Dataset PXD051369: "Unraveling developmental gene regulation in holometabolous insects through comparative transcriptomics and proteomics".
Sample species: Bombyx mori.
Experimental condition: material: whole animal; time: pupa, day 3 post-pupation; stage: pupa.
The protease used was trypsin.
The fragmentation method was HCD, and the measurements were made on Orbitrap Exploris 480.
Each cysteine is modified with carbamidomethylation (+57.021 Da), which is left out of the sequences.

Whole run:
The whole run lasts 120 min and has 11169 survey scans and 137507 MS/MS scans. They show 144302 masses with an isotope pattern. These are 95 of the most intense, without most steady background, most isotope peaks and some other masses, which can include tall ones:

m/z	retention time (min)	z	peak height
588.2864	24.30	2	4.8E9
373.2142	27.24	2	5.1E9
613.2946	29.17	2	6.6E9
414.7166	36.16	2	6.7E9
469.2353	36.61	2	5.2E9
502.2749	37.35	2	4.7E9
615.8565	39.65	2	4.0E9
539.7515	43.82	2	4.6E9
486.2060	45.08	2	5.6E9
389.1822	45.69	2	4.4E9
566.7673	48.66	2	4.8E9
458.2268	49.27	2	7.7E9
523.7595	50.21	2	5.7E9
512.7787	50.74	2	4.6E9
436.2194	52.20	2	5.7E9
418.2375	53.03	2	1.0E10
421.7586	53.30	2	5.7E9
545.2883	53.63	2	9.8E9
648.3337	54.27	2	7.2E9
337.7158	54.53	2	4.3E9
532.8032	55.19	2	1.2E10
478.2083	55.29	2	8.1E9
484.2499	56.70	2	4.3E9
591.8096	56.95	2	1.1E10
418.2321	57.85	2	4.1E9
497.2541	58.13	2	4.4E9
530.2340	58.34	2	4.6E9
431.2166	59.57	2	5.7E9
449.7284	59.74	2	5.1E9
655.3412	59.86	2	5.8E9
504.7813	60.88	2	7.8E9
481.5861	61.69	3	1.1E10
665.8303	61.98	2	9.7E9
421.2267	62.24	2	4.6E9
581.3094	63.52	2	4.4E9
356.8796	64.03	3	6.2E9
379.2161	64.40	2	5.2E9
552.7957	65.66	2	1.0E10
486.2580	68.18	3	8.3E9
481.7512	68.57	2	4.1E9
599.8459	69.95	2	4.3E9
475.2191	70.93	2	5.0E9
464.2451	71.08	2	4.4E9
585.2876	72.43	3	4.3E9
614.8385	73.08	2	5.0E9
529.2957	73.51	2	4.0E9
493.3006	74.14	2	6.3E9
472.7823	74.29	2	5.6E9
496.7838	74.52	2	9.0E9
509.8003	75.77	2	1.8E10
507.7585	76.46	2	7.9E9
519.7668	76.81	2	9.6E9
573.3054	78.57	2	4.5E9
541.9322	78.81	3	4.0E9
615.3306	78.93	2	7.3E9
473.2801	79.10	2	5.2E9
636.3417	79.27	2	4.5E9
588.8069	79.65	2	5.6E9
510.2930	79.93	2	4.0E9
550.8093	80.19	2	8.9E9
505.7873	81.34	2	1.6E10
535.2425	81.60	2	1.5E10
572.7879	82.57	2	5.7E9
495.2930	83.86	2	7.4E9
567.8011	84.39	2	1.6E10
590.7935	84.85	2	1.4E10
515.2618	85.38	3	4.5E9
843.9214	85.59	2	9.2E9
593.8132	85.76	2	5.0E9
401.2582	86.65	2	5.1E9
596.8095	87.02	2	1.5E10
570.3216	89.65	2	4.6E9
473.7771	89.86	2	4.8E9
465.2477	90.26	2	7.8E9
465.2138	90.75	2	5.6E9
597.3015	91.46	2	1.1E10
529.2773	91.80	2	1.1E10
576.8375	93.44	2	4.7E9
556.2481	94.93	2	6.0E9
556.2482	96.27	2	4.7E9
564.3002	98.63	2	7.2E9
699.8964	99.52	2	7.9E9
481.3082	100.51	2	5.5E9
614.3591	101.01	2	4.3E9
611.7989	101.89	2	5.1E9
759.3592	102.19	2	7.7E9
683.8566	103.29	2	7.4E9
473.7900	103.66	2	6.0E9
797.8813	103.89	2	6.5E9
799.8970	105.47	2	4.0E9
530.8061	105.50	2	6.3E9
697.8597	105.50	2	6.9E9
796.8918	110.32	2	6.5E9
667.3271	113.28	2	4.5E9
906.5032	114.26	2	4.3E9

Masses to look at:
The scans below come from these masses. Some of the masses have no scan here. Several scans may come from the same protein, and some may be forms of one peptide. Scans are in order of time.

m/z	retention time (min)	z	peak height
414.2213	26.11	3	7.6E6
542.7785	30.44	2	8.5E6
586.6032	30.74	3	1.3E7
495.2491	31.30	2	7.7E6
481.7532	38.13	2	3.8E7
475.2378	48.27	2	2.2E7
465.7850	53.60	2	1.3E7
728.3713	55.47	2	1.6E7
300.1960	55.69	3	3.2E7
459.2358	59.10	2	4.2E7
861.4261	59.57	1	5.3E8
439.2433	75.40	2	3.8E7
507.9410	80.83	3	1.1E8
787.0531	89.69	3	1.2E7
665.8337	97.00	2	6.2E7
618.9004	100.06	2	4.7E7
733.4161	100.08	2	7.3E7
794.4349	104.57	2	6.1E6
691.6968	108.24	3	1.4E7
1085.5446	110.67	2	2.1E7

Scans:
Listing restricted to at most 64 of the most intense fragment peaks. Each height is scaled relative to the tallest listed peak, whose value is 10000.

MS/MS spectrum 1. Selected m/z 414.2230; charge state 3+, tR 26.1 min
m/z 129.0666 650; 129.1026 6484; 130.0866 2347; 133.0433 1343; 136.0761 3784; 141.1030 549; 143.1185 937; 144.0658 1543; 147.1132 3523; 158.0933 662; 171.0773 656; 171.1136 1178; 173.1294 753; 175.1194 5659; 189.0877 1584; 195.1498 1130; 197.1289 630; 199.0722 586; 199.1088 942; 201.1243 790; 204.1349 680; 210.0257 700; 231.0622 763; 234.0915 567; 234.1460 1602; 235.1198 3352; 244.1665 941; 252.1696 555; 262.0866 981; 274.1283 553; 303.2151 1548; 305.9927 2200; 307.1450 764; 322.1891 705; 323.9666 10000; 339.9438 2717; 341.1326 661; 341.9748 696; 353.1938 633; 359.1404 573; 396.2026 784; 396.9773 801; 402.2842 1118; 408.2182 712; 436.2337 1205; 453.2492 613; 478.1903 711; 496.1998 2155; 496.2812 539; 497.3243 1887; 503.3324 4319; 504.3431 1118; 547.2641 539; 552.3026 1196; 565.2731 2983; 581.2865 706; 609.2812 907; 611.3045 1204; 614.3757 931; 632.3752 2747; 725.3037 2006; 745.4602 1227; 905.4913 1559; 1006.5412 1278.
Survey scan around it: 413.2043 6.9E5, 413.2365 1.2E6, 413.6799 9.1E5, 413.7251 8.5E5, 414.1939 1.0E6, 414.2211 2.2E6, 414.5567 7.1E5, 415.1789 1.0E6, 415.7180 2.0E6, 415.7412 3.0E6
Interpretation: HPTCLETVKR (99%)
Source protein: PWWP domain-containing protein (733136, A0A8R2GB75)
Annotation: 133.04 C(cam) immonium, 158.09 y1-NH3, 175.12 y1, 235.12 b2, 252.17 y4++, 303.22 y2, 359.14 PTC internal, 402.28 y3, 408.22 parent-H2O+++, 453.25 y7++, 478.19 b4-H2O, 496.20 b4, 503.33 y4, 552.30 y9++, 581.29 a5, 609.28 b5, 632.38 y5, 745.46 y6, 905.49 y7, 1006.54 y8

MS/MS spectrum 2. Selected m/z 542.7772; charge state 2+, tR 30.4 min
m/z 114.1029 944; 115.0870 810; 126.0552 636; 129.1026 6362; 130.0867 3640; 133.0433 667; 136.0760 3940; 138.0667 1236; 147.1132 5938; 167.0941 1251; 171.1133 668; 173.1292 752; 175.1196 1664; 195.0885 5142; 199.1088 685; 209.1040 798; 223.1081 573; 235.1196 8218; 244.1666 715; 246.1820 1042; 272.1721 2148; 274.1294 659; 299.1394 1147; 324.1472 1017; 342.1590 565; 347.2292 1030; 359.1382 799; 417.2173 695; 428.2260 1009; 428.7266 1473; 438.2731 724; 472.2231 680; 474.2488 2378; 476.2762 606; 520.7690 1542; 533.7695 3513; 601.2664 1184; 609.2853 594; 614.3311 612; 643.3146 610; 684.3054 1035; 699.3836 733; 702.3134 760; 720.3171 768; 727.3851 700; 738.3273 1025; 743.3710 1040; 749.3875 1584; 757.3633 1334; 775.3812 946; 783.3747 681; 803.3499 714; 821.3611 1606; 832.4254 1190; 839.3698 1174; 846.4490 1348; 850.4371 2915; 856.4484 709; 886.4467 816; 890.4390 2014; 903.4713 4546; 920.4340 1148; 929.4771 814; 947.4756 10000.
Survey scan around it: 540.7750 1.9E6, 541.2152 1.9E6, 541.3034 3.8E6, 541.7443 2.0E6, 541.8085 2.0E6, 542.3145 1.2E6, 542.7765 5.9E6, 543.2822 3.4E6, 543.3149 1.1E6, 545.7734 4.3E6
Compared with scan 1, the neutral mass is about 156.11 Da lighter. Shared peaks include scan 1's b2 and b5. Shifted by that mass: scan 1's y2 to 147.11 (y1 here), y3 to 246.18 (y2 here), y4 to 347.23 (y3 here), y5 to 476.28 (y4 here), y7 to 749.39 (y6 here).
Interpretation: HPTCLETVK (99%)
Source protein: PWWP domain-containing protein (733136, A0A8R2GB75)
Annotation: 129.10 y1-H2O, 130.09 y1-NH3, 133.04 C(cam) immonium, 147.11 y1, 171.11 PT-CO internal, 199.11 PT internal, 235.12 b2, 246.18 y2, 347.23 y3, 359.14 PTC internal, 472.22 PTCL internal, 474.25 y8++, 476.28 y4, 533.77 parent-H2O++, 601.27 PTCLE internal, 609.29 b5, 702.31 PTCLET internal, 720.32 b6-H2O, 738.33 b6, 749.39 y6, 821.36 b7-H2O, 832.43 y7-H2O, 839.37 b7, 850.44 y7, 920.43 b8-H2O, 929.48 y8-H2O

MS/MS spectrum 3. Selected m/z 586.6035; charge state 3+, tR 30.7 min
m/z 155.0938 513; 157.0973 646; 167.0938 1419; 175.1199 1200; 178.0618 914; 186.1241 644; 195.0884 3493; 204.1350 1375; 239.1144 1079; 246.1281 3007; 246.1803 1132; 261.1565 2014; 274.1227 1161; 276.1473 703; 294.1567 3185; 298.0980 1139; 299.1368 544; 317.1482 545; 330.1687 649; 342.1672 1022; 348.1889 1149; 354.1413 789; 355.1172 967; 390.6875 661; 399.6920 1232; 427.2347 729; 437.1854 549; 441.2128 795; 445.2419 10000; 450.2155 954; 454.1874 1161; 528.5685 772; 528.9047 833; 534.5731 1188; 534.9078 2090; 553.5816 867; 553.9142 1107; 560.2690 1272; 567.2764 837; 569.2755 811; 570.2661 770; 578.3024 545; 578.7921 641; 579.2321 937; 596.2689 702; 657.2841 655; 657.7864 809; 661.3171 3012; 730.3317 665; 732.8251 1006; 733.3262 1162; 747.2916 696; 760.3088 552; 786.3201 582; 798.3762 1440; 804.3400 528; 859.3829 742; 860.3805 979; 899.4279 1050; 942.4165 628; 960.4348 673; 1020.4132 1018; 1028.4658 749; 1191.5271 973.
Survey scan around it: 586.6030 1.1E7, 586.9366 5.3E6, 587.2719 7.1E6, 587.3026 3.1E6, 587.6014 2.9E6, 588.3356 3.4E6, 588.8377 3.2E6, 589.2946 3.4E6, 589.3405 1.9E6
Interpretation: VGHCIYETHTDPSGGK (99%)
Source protein: Toll-interacting protein (A0A8R2M014)
Annotation: 157.10 b2, 167.09 GH-CO internal, 186.12 y2-H2O, 195.09 GH internal, 204.14 y2, 239.11 TH internal, 246.13 CI-CO internal, 261.16 y3, 274.12 CI internal, 276.15 b3-H2O, 294.16 b3, 298.10 HC internal, 299.14 PSGG internal, 348.19 y4, 354.14 HTD internal, 355.12 GHC internal, 390.69 y8-H2O++, 399.69 y8++, 427.23 y5-H2O, 437.19 CIY internal, 441.21 y9-H2O++, 445.24 y5, 450.22 y9++, 454.19 b4, 534.57 y14+++, 534.91 y14+++ isotope, 553.58 y15+++, 553.91 y15+++ isotope, 560.27 y6, 567.28 b5, 596.27 y11++, 657.28 b11++, 657.79 b11++ isotope, 661.32 y7, 730.33 b6, 732.83 y13++, 733.33 y13++ isotope, 798.38 y8, 859.38 b7, 899.43 y9, 942.42 b8-H2O, 960.43 b8, 1028.47 y10, 1191.53 y11

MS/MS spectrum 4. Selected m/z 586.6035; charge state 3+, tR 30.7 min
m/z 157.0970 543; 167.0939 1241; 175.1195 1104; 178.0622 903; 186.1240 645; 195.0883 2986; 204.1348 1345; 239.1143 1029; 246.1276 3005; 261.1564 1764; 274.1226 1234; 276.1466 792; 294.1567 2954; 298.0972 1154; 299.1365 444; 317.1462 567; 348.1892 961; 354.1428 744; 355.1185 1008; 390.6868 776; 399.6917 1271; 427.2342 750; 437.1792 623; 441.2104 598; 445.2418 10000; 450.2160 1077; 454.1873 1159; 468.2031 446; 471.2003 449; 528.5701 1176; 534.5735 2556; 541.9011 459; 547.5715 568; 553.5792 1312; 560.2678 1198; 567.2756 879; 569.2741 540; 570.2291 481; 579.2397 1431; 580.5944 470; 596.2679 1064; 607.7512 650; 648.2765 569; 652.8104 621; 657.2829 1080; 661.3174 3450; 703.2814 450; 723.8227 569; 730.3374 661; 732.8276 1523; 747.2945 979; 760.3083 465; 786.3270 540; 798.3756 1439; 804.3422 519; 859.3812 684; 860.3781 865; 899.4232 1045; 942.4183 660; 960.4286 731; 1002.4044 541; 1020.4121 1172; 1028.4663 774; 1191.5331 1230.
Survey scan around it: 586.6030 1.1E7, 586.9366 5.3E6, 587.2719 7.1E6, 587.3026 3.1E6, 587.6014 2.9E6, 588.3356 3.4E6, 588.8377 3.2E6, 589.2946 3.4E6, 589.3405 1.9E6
The same precursor as scan 3 and at about the same time. Recurring here: that scan's y9, y9++, y10, y11, y11++, y13++, y14+++ and y15+++.
Interpretation: VGHCIYETHTDPSGGK (99%)
Source protein: Toll-interacting protein (A0A8R2M014)
Annotation: 157.10 b2, 167.09 GH-CO internal, 186.12 y2-H2O, 195.09 GH internal, 204.13 y2, 239.11 TH internal, 246.13 CI-CO internal, 261.16 y3, 274.12 CI internal, 276.15 b3-H2O, 294.16 b3, 298.10 HC internal, 299.14 PSGG internal, 348.19 y4, 354.14 HTD internal, 355.12 GHC internal, 390.69 y8-H2O++, 399.69 y8++, 427.23 y5-H2O, 441.21 y9-H2O++, 445.24 y5, 450.22 y9++, 454.19 b4, 468.20 GHCI internal, 534.57 y14+++, 553.58 y15+++, 560.27 y6, 567.28 b5, 580.59 parent-H2O+++, 596.27 y11++, 648.28 b11-H2O++, 652.81 y12++, 657.28 b11++, 661.32 y7, 723.82 y13-H2O++, 730.34 b6, 732.83 y13++, 798.38 y8, 859.38 b7, 899.42 y9, 942.42 b8-H2O, 960.43 b8, 1028.47 y10, 1191.53 y11

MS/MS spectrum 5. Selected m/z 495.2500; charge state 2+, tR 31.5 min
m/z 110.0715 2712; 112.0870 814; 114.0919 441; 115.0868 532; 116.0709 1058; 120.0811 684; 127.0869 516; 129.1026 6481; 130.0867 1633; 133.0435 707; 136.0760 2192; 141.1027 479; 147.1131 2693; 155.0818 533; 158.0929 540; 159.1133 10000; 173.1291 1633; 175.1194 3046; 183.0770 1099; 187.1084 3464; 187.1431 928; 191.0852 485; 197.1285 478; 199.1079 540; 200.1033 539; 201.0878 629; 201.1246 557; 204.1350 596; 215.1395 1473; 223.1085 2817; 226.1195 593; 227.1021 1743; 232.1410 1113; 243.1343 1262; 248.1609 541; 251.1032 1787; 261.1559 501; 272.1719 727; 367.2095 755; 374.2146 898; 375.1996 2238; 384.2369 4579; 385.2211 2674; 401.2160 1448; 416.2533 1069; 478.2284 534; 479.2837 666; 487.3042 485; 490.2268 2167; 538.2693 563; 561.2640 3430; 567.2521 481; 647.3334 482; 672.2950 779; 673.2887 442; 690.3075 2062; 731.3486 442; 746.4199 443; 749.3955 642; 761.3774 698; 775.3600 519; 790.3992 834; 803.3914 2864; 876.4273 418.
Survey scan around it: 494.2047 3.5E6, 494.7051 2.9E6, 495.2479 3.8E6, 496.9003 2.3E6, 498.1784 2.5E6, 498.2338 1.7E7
Interpretation: SVLEAN[+0.9840]GGNK (99%)
Source protein: Toll-interacting protein (A0A8R2M014)
Annotation: 129.10 y1-H2O, 130.09 y1-NH3, 147.11 y1, 159.11 a2, 187.11 b2, 261.16 y2, 375.20 y4, 490.23 y5, 561.26 y6, 672.30 y7-H2O, 690.31 y7, 803.39 y8

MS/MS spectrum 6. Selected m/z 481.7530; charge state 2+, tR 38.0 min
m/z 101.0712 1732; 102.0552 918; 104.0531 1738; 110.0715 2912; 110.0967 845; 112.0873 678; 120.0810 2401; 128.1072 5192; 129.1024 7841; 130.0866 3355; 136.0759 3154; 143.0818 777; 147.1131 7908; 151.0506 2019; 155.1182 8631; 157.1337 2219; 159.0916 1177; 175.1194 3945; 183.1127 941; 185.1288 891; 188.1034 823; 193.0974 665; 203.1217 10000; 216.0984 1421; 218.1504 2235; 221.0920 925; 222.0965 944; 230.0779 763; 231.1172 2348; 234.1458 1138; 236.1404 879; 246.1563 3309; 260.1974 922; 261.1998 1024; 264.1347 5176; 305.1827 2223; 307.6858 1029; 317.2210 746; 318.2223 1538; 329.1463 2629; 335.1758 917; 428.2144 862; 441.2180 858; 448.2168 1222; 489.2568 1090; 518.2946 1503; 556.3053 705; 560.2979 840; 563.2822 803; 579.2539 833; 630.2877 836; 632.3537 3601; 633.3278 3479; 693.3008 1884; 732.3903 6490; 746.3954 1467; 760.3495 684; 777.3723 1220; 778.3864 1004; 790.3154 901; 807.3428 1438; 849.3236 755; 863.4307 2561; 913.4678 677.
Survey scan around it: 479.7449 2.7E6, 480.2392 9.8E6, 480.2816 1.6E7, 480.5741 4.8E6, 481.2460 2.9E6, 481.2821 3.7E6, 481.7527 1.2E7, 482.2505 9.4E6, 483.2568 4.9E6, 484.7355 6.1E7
Interpretation: VMVDNVASK (99%)
Source protein: Enoyl-CoA hydratase domain-containing protein 3, mitochondrial (A0A8R1WL64)
Annotation: 104.05 M immonium, 129.10 y1-H2O, 130.09 y1-NH3, 147.11 y1, 203.12 a2, 231.12 b2, 234.15 y2, 305.18 y3, 329.15 VDN internal, 428.21 VDNV internal, 518.29 y5, 633.33 y6, 732.39 y7, 863.43 y8

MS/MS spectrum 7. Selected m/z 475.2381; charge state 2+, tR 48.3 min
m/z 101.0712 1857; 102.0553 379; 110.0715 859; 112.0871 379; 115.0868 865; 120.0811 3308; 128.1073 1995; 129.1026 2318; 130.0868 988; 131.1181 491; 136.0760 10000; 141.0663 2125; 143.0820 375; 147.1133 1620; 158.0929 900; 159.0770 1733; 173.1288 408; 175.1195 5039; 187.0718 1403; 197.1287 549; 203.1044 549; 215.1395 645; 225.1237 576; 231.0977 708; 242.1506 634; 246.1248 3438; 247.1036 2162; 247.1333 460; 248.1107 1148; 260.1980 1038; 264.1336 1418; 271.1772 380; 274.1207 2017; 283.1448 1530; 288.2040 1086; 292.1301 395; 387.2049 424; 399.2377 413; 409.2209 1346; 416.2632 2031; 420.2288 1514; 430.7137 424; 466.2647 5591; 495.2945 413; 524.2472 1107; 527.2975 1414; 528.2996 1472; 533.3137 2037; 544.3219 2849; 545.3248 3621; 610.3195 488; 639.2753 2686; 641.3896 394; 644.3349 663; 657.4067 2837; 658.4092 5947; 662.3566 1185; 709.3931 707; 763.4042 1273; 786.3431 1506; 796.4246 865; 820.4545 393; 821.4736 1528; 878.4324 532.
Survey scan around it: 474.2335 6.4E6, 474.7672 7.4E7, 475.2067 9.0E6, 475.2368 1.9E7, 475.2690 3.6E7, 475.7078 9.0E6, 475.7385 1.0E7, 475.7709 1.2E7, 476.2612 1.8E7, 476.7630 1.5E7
Interpretation: ADTELCLK (90%)
Source protein: PWWP domain-containing protein (733136, A0A8R2GB75)
Annotation: 102.06 E immonium, 129.10 y1-H2O, 130.09 y1-NH3, 147.11 y1, 159.08 a2, 187.07 b2, 260.20 y2, 420.23 y3, 430.71 y7-H2O++, 533.31 y4, 662.36 y5, 763.40 y6, 878.43 y7

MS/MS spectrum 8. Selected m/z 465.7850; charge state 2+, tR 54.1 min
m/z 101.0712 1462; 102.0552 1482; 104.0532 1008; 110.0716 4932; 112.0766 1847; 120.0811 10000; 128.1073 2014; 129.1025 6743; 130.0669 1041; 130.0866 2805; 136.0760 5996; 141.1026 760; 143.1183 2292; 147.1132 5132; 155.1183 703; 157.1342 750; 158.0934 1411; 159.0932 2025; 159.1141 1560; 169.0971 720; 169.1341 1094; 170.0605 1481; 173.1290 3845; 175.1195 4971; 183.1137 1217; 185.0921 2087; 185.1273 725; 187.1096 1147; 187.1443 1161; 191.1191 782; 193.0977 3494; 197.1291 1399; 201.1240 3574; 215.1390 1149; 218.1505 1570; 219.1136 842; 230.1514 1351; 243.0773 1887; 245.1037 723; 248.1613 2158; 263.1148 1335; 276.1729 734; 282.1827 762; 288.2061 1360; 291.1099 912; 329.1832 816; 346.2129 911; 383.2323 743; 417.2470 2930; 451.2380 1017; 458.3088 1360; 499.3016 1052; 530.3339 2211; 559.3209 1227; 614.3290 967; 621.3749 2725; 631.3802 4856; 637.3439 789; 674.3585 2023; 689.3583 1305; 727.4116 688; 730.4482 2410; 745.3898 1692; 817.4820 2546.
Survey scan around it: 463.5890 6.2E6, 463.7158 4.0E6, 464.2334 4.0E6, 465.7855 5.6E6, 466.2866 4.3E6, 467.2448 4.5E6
Interpretation: LSVTIAQAK (99%)
Source protein: Toll-interacting protein (A0A8R2M014)
Annotation: 101.07 Q immonium, 129.10 y1-H2O, 130.09 y1-NH3, 147.11 y1, 173.13 a2, 183.11 b2-H2O, 201.12 b2, 218.15 y2, 282.18 b3-H2O, 329.18 y3-NH3, 346.21 y3, 383.23 b4-H2O, 417.25 y4, 530.33 y5, 631.38 y6, 730.45 y7, 817.48 y8

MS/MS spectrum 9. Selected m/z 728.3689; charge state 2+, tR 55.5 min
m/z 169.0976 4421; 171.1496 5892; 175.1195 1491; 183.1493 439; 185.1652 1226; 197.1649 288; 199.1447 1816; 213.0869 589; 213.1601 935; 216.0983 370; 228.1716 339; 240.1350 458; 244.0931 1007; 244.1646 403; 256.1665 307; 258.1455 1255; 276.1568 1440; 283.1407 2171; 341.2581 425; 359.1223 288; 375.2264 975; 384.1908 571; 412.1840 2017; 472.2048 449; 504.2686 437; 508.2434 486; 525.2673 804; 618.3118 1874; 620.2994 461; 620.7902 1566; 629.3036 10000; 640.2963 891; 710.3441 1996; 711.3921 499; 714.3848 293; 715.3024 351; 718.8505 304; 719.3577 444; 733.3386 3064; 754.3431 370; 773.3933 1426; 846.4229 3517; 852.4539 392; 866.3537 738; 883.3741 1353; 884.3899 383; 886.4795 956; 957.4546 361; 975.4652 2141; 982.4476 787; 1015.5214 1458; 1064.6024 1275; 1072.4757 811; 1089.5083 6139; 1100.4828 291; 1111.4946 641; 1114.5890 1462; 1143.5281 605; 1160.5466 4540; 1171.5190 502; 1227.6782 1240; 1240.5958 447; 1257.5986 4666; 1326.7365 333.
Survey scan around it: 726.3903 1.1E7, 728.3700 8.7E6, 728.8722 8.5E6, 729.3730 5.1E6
Interpretation: VVPANELDNEVEK (99%)
Source protein: Enoyl-CoA hydratase domain-containing protein 3, mitochondrial (A0A8R1WL64)
Annotation: 169.10 PA internal, 171.15 a2, 199.14 b2, 216.10 NE-CO internal, 244.09 NE internal, 258.15 y2-H2O, 276.16 y2, 283.14 PAN internal, 359.12 DNE internal, 375.23 y3, 412.18 PANE internal, 472.20 NELD internal, 504.27 y4, 525.27 PANEL internal, 618.31 y5, 620.30 y11-H2O++, 620.79 y11-NH3++, 629.30 y11++, 640.30 PANELD internal, 733.34 y6, 846.42 y7, 957.45 y8-H2O, 975.47 y8, 1072.48 y9-NH3, 1089.51 y9, 1143.53 y10-NH3, 1160.55 y10, 1257.60 y11

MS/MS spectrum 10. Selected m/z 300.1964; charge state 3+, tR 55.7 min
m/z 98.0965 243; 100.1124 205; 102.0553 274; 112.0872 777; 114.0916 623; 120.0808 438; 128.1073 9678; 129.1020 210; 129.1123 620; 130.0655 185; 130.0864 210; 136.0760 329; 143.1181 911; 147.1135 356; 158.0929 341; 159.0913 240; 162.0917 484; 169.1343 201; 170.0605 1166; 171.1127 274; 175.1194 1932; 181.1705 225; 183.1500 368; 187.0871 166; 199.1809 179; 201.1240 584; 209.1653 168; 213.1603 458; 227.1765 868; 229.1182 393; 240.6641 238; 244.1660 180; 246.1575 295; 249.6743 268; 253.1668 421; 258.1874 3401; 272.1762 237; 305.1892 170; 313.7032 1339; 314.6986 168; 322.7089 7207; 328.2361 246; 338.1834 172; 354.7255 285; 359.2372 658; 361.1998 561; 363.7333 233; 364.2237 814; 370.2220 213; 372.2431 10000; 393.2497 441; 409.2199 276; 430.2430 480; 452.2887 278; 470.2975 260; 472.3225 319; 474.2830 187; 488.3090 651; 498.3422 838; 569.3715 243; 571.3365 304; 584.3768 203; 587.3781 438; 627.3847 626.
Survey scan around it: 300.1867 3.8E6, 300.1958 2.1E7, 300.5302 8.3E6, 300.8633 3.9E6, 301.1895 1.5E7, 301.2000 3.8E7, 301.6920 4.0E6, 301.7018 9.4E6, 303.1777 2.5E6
Interpretation: LLNALINK (20%); LLNNLIAK (15%)
The fragments do not clearly separate these candidates.
Source protein: FAM13A-like domain-containing protein (A0A8R2R4T4), if the peptide is right
Annotation (top candidate): 129.10 y1-H2O, 130.09 y1-NH3, 147.11 y1, 199.18 a2, 209.17 b2-H2O, 227.18 b2, 244.17 y4++, 393.25 y7++, 470.30 y4-NH3

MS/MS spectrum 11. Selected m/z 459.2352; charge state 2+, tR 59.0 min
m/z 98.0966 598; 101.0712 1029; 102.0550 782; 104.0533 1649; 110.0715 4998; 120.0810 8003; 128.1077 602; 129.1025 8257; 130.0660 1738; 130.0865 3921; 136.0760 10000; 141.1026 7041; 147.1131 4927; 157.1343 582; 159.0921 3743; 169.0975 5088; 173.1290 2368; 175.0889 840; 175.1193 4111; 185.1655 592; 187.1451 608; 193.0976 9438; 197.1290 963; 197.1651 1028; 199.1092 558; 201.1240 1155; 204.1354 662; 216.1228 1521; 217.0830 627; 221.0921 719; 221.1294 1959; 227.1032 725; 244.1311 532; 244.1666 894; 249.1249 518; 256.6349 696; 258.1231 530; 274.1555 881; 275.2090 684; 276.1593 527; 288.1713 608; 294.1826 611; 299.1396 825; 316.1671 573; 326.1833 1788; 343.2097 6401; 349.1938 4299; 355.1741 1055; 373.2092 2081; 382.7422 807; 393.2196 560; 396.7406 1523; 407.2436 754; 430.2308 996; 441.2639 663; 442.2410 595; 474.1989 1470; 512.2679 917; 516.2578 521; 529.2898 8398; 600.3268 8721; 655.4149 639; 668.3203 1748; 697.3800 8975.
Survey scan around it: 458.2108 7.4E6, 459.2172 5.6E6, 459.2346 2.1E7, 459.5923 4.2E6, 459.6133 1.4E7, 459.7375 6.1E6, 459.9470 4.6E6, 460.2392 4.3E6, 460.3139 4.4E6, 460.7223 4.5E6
Interpretation: GYPAWPAR (98%)
Source protein: PWWP domain-containing protein (733136, A0A8R2GB75)
Annotation: 136.08 Y immonium, 141.10 PA-CO internal, 159.09 W immonium, 169.10 PA internal, 175.12 y1, 193.10 a2, 221.09 b2, 256.63 y4-NH3++, 258.12 AW internal, 326.18 y3-NH3, 343.21 y3, 349.19 y6++, 512.27 y4-NH3, 529.29 y4, 600.33 y5, 697.38 y6

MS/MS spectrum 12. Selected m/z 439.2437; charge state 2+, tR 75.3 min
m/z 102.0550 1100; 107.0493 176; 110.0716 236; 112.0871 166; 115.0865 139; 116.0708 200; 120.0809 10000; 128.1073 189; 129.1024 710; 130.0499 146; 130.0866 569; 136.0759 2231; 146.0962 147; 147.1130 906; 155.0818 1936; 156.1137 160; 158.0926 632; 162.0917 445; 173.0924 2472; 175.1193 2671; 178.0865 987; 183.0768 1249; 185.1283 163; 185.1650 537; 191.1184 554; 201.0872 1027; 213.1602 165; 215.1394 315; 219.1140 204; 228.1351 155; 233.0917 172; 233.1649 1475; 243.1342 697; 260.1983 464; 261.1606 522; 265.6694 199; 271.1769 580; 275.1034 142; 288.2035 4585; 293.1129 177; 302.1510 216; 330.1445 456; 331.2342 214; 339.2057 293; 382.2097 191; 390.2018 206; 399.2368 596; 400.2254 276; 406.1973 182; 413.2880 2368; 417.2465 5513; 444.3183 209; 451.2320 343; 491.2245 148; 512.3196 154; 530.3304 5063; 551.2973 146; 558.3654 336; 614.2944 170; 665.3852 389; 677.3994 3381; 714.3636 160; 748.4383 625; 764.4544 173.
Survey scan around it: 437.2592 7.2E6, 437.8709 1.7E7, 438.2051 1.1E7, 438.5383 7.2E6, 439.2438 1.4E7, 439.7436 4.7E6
Interpretation: EAFLELR (99%)
Source protein: NADH dehydrogenase [ubiquinone] 1 beta subcomplex subunit 11, mitochondrial (101739775, A0A8R2AL56)
Annotation: 102.06 a1, 112.09 R-NH3 immonium, 120.08 F immonium, 158.09 y1-NH3, 173.09 a2, 175.12 y1, 183.08 b2-H2O, 191.12 AF-CO internal, 201.09 b2, 215.14 LE-CO internal, 219.11 AF internal, 233.16 FL-CO internal, 243.13 LE internal, 261.16 FL internal, 265.67 y4++, 271.18 y2-NH3, 288.20 y2, 330.14 b3-H2O, 339.21 y5++, 390.20 FLE internal, 399.24 y3-H2O, 417.25 y3, 512.32 y4-H2O, 530.33 y4, 677.40 y5, 748.44 y6

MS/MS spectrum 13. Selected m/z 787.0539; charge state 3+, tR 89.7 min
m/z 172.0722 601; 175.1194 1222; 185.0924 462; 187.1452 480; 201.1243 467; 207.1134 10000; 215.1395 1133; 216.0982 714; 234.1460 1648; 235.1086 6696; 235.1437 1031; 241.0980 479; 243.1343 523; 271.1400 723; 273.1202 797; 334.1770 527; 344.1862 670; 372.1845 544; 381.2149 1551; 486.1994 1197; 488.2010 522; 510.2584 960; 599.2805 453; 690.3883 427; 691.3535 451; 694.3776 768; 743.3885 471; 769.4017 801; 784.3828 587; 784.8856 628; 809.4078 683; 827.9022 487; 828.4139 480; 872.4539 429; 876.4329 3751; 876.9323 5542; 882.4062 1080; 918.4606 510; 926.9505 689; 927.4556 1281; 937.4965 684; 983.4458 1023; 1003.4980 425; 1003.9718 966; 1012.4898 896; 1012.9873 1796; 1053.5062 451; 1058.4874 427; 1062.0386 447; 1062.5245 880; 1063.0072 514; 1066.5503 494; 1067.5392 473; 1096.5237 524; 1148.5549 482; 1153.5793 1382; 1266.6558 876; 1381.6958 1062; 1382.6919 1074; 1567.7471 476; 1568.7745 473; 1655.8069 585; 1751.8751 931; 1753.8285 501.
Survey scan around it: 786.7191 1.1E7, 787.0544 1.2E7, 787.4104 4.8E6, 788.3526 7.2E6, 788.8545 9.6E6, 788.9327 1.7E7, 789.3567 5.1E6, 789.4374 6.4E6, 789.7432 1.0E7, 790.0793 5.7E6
Interpretation: AYVGNTPSWDLSEKDALEFSK at M+2 (95%)
Source protein: PWWP domain-containing protein (733136, A0A8R2GB75)
Annotation: 172.07 GN internal, 185.09 PS internal, 201.12 LS internal, 207.11 a2, 215.14 LE-CO internal, 216.10 NT internal, 234.15 y2, 235.11 b2, 243.13 LE internal, 271.14 VGN internal, 273.12 GNT internal, 334.18 b3, 381.21 y3, 486.20 PSWD internal, 510.26 y4, 691.35 y12++, 694.38 y6, 784.38 y13++, 784.89 y13++ isotope, 809.41 y7, 827.90 y14++, 876.43 y15++, 876.93 y15++ isotope, 926.95 y16++, 927.46 y16++ isotope, 937.50 y8, 1003.50 y18-H2O++, 1003.97 y18-NH3++, 1012.49 y18++, 1012.99 y18++ isotope, 1053.51 b19-H2O++, 1062.04 y19++, 1066.55 y9, 1153.58 y10, 1266.66 y11, 1381.70 y12, 1382.69 y12 isotope, 1567.75 y13, 1751.88 y15

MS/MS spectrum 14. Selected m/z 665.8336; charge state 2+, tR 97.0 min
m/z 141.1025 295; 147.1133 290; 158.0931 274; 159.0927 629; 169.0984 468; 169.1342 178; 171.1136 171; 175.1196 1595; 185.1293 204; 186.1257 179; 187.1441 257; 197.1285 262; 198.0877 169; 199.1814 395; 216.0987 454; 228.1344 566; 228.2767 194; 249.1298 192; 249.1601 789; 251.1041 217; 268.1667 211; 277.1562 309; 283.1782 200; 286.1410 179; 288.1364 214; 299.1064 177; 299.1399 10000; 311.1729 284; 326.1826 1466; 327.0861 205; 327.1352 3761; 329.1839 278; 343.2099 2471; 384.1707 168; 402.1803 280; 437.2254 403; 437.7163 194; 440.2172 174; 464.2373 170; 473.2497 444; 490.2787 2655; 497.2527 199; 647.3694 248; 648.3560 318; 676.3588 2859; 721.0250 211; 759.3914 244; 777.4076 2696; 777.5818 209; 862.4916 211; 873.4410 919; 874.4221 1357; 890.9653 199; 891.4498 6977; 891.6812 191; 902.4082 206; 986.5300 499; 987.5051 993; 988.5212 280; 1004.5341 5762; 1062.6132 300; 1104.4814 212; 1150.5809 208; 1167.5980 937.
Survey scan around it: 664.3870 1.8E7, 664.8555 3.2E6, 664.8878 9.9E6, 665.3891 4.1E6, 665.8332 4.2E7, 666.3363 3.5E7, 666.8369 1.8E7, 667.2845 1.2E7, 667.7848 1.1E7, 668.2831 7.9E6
Interpretation: YYINTWFPAR (99%)
Source protein: Uncharacterized protein (A0A8R2LVC1)
Annotation: 141.10 PA-CO internal, 158.09 y1-NH3, 159.09 W immonium, 169.10 PA internal, 175.12 y1, 198.09 NT-H2O internal, 216.10 NT internal, 228.13 IN internal, 249.16 YI-CO internal, 277.16 YI internal, 288.14 TW internal, 299.14 a2, 311.17 INT-H2O internal, 326.18 y3-NH3, 327.14 b2, 329.18 INT internal, 343.21 y3, 384.17 NTW-H2O internal, 402.18 NTW internal, 437.23 y7-H2O++, 437.72 y7-NH3++, 440.22 b3, 473.25 y4-NH3, 490.28 y4, 676.36 y5, 759.39 y6-H2O, 777.41 y6, 873.44 y7-H2O, 874.42 y7-NH3, 891.45 y7, 986.53 y8-H2O, 987.51 y8-NH3, 1004.53 y8, 1150.58 y9-NH3, 1167.60 y9

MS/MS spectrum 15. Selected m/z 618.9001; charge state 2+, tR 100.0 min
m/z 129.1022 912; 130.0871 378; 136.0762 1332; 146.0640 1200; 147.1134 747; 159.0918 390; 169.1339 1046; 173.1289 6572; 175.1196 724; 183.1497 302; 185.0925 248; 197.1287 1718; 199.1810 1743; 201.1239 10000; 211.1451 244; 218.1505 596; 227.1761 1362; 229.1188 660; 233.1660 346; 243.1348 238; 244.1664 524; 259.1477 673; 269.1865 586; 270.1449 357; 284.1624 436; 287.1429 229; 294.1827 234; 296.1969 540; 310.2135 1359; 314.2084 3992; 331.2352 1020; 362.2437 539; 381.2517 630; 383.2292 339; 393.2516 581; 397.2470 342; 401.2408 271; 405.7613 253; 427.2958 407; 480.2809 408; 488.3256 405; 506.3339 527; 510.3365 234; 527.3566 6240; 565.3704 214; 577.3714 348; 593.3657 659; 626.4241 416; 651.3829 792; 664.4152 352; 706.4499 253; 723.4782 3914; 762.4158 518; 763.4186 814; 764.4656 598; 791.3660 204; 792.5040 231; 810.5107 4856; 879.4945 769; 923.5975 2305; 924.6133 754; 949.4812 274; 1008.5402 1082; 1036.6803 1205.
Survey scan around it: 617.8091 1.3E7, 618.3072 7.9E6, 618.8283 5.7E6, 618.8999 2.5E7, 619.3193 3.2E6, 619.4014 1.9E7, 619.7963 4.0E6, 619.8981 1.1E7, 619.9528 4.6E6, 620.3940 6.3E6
Interpretation: SIILSPVPVIAK (99%)
Source protein: Enoyl-CoA hydratase domain-containing protein 3, mitochondrial (A0A8R1WL64)
Annotation: 129.10 y1-H2O, 130.09 y1-NH3, 147.11 y1, 169.13 PV-CO internal, 173.13 a2, 185.09 SP internal, 197.13 PV internal, 199.18 II-CO internal, 201.12 b2, 218.15 y2, 227.18 II internal, 284.16 SPV internal, 294.18 PVP internal, 296.20 b3-H2O, 310.21 PVI internal, 314.21 b3, 331.24 y3, 362.24 y7++, 381.25 PVIA internal, 393.25 PVPV internal, 397.25 y8-NH3++, 405.76 y8++, 427.30 b4, 506.33 PVPVI internal, 527.36 y5, 577.37 PVPVIA internal, 593.37 b6-H2O, 626.42 y6, 706.45 y7-NH3, 723.48 y7, 792.50 y8-H2O, 810.51 y8, 923.60 y9, 1036.68 y10
Probable co-eluting peptide: DIEDLYTVIR (2+, m/z 618.83): 175.12 y1, 229.12 b2, 651.38 y5, 764.47 y6, 879.49 y7, 1008.54 y8

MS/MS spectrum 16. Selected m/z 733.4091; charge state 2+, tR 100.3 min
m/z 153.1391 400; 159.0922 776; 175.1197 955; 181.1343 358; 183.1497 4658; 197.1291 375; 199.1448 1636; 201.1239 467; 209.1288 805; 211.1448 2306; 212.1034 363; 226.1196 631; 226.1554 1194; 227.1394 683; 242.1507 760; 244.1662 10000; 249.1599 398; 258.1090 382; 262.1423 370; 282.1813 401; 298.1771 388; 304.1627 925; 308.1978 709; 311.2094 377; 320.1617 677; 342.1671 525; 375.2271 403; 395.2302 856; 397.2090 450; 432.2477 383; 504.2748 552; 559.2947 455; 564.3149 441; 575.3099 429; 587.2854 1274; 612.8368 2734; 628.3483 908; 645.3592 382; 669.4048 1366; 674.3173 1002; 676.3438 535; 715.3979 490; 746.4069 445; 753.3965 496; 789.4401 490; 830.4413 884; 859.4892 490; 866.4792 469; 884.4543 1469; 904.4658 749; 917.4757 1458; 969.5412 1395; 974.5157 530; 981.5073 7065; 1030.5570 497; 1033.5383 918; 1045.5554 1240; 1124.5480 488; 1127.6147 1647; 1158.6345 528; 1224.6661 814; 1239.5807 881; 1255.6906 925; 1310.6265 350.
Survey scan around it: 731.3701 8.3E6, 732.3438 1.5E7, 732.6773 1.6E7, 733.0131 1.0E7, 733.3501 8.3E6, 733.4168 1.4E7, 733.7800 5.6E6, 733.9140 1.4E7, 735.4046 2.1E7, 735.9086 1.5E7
Interpretation: AGLPPISPNFIDPK (90%)
Source protein: NADH dehydrogenase [ubiquinone] 1 beta subcomplex subunit 11, mitochondrial (101739775, A0A8R2AL56)
Annotation: 226.16 y2-H2O, 227.14 y2-NH3, 242.15 b3, 244.17 y2, 298.18 PIS internal, 308.20 LPP internal, 342.17 y3-NH3, 395.23 PPIS internal, 564.31 y10++, 587.29 PNFID internal, 612.84 y11++, 830.44 y7, 917.48 y8, 1030.56 y9, 1127.61 y10, 1224.67 y11

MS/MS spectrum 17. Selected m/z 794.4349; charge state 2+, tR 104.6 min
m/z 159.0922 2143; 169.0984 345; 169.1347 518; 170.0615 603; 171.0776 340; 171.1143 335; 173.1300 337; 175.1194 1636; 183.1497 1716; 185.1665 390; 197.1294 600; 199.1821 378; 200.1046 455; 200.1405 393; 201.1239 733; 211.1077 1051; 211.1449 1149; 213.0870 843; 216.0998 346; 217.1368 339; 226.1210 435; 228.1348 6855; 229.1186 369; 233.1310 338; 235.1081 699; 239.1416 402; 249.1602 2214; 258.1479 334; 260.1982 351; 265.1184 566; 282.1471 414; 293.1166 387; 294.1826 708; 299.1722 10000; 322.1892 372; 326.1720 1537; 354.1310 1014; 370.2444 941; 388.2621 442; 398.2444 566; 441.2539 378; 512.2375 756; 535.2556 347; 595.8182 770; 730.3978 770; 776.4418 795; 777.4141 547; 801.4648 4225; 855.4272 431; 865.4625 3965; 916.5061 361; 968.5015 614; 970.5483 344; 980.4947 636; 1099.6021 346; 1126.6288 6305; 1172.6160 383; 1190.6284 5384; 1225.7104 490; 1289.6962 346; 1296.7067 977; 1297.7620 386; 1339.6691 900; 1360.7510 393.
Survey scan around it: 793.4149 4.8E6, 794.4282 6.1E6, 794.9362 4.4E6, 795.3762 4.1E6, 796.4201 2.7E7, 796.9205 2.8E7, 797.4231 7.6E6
Interpretation: VQAVPIDPM[+15.9949]SFVLR (85%)
Source protein: Uncharacterized protein (A0A8R2LVC1)
Annotation: 169.13 VP-CO internal, 171.11 AV internal, 175.12 y1, 183.15 PI-CO internal, 197.13 VP internal, 200.10 QA internal, 200.14 a2, 201.12 ID-CO internal, 211.11 b2-NH3, 211.14 PI internal, 213.09 DP internal, 228.13 b2, 229.12 ID internal, 235.11 SF internal, 282.15 b3-NH3, 299.17 b3, 326.17 PID internal, 370.24 y3-NH3, 398.24 b4, 595.82 y10++, 801.46 y7-CH4SO, 865.46 y7, 980.49 y8, 1126.63 y10-CH4SO, 1172.62 y10-H2O, 1190.63 y10, 1289.70 y11

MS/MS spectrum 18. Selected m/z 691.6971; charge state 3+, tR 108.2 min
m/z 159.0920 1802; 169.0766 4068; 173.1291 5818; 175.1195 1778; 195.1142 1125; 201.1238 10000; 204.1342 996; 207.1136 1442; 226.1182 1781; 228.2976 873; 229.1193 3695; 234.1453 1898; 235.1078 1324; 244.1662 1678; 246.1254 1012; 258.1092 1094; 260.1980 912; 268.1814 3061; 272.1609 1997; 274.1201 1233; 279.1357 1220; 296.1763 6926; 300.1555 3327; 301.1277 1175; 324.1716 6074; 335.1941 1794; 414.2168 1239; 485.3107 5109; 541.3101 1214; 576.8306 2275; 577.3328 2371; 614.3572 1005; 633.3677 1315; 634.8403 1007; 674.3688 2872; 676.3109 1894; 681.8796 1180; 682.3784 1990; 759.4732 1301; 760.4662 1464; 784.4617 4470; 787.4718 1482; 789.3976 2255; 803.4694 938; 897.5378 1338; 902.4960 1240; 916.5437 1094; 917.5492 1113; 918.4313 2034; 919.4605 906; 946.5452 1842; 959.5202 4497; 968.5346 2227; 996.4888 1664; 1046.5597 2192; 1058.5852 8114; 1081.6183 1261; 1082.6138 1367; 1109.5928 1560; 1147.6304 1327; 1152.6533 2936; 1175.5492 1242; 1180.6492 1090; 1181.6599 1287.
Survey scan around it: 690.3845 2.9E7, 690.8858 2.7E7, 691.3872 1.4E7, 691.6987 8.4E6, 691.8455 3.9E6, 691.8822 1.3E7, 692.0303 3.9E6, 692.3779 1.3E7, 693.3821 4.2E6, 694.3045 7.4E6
Interpretation: YHLFDLEQELGIEPQIK at M+1 (99%)
Source protein: Uncharacterized protein (A0A8R2LVC1)
Annotation: 260.20 y2, 301.13 b2, 414.22 b3, 485.31 y4, 614.36 y5, 676.31 b5, 784.46 y7, 789.40 b6, 897.54 y8, 918.43 b7, 1175.55 b9

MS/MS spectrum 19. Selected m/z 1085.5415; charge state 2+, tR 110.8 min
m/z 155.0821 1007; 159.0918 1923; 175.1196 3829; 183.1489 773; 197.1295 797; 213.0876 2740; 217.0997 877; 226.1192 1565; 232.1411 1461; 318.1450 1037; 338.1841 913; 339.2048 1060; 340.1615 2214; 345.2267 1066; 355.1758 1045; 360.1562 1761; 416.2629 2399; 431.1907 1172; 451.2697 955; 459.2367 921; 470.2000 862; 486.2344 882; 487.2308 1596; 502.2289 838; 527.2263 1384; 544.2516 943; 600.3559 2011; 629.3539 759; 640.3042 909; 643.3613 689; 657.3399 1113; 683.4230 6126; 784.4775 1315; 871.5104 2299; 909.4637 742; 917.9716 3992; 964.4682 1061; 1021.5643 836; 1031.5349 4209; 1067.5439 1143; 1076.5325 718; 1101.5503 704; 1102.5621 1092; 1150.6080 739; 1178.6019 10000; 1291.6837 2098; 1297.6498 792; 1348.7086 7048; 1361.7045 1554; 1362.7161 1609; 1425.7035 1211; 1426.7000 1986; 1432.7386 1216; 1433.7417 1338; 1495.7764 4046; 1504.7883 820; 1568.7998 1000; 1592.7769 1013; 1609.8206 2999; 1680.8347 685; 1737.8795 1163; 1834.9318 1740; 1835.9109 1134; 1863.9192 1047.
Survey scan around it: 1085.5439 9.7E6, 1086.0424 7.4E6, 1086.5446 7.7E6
Interpretation: FSTPGANFGIFCSTPGIALGR (99%)
Source protein: Enoyl-CoA hydratase domain-containing protein 3, mitochondrial (A0A8R1WL64)
Annotation: 155.08 PG internal, 175.12 y1, 217.10 b2-H2O, 226.12 PGA internal, 232.14 y2, 318.15 b3-H2O, 339.20 PGIA internal, 340.16 PGAN internal, 345.23 y3, 416.26 y4, 487.23 PGANF internal, 544.25 PGANFG internal, 683.42 y7, 784.48 y8, 871.51 y9, 909.46 y18-NH3++, 917.97 y18++, 1031.53 y10, 1076.53 parent-H2O++, 1178.60 y11, 1291.68 y12, 1348.71 y13, 1495.78 y14, 1609.82 y15, 1737.88 y17, 1834.93 y18

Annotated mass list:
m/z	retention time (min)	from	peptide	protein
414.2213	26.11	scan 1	HPTCLETVKR	PWWP domain-containing protein (A0A8R2GB75)
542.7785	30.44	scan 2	HPTCLETVK	PWWP domain-containing protein (A0A8R2GB75)
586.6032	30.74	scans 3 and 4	VGHCIYETHTDPSGGK	Toll-interacting protein (A0A8R2M014)
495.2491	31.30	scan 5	SVLEAN[+0.9840]GGNK	Toll-interacting protein (A0A8R2M014)
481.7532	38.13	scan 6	VMVDNVASK	Enoyl-CoA hydratase domain-containing protein 3, mitochondrial (A0A8R1WL64)
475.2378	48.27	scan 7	ADTELCLK	PWWP domain-containing protein (A0A8R2GB75)
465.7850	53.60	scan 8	LSVTIAQAK	Toll-interacting protein (A0A8R2M014)
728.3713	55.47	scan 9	VVPANELDNEVEK	Enoyl-CoA hydratase domain-containing protein 3, mitochondrial (A0A8R1WL64)
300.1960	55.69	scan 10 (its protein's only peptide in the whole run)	LLNALINK (only a guess)	FAM13A-like domain-containing protein (A0A8R2R4T4), if the peptide is right (rests on one peptide)
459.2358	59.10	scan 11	GYPAWPAR	PWWP domain-containing protein (A0A8R2GB75)
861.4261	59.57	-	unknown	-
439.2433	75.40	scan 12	EAFLELR	NADH dehydrogenase [ubiquinone] 1 beta subcomplex subunit 11, mitochondrial (A0A8R2AL56)
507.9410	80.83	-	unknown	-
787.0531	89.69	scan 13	AYVGNTPSWDLSEKDALEFSK at M+2	PWWP domain-containing protein (A0A8R2GB75)
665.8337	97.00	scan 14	YYINTWFPAR	Uncharacterized protein (A0A8R2LVC1)
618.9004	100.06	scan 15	SIILSPVPVIAK	Enoyl-CoA hydratase domain-containing protein 3, mitochondrial (A0A8R1WL64)
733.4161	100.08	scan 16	AGLPPISPNFIDPK	NADH dehydrogenase [ubiquinone] 1 beta subcomplex subunit 11, mitochondrial (A0A8R2AL56)
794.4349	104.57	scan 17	VQAVPIDPM[+15.9949]SFVLR	Uncharacterized protein (A0A8R2LVC1)
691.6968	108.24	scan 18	YHLFDLEQELGIEPQIK at M+1	Uncharacterized protein (A0A8R2LVC1)
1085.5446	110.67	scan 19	FSTPGANFGIFCSTPGIALGR	Enoyl-CoA hydratase domain-containing protein 3, mitochondrial (A0A8R1WL64)

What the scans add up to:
- Scans 1, 2, 7, 11 and 13: 5 peptides of PWWP domain-containing protein (733136, A0A8R2GB75). These scans cover residues 20-27, 400-407, 425-434 and 437-457 of its 739 residues.
- Scans 3, 4, 5 and 8: 3 peptides of Toll-interacting protein (A0A8R2M014). These scans cover residues 66-74, 92-107 and 252-261 of its 273 residues.
- Scans 6, 9, 15 and 19: 4 peptides of Enoyl-CoA hydratase domain-containing protein 3, mitochondrial (A0A8R1WL64). These scans cover residues 111-122, 149-169, 200-212 and 250-258 of its 278 residues.
- Scans 12 and 16: 2 peptides of NADH dehydrogenase [ubiquinone] 1 beta subcomplex subunit 11, mitochondrial (101739775, A0A8R2AL56). These scans cover residues 102-108 and 113-126 of its 143 residues.
- Scans 14, 17 and 18: 3 peptides of Uncharacterized protein (A0A8R2LVC1). These scans cover residues 224-233, 263-279 and 292-305 of its 359 residues.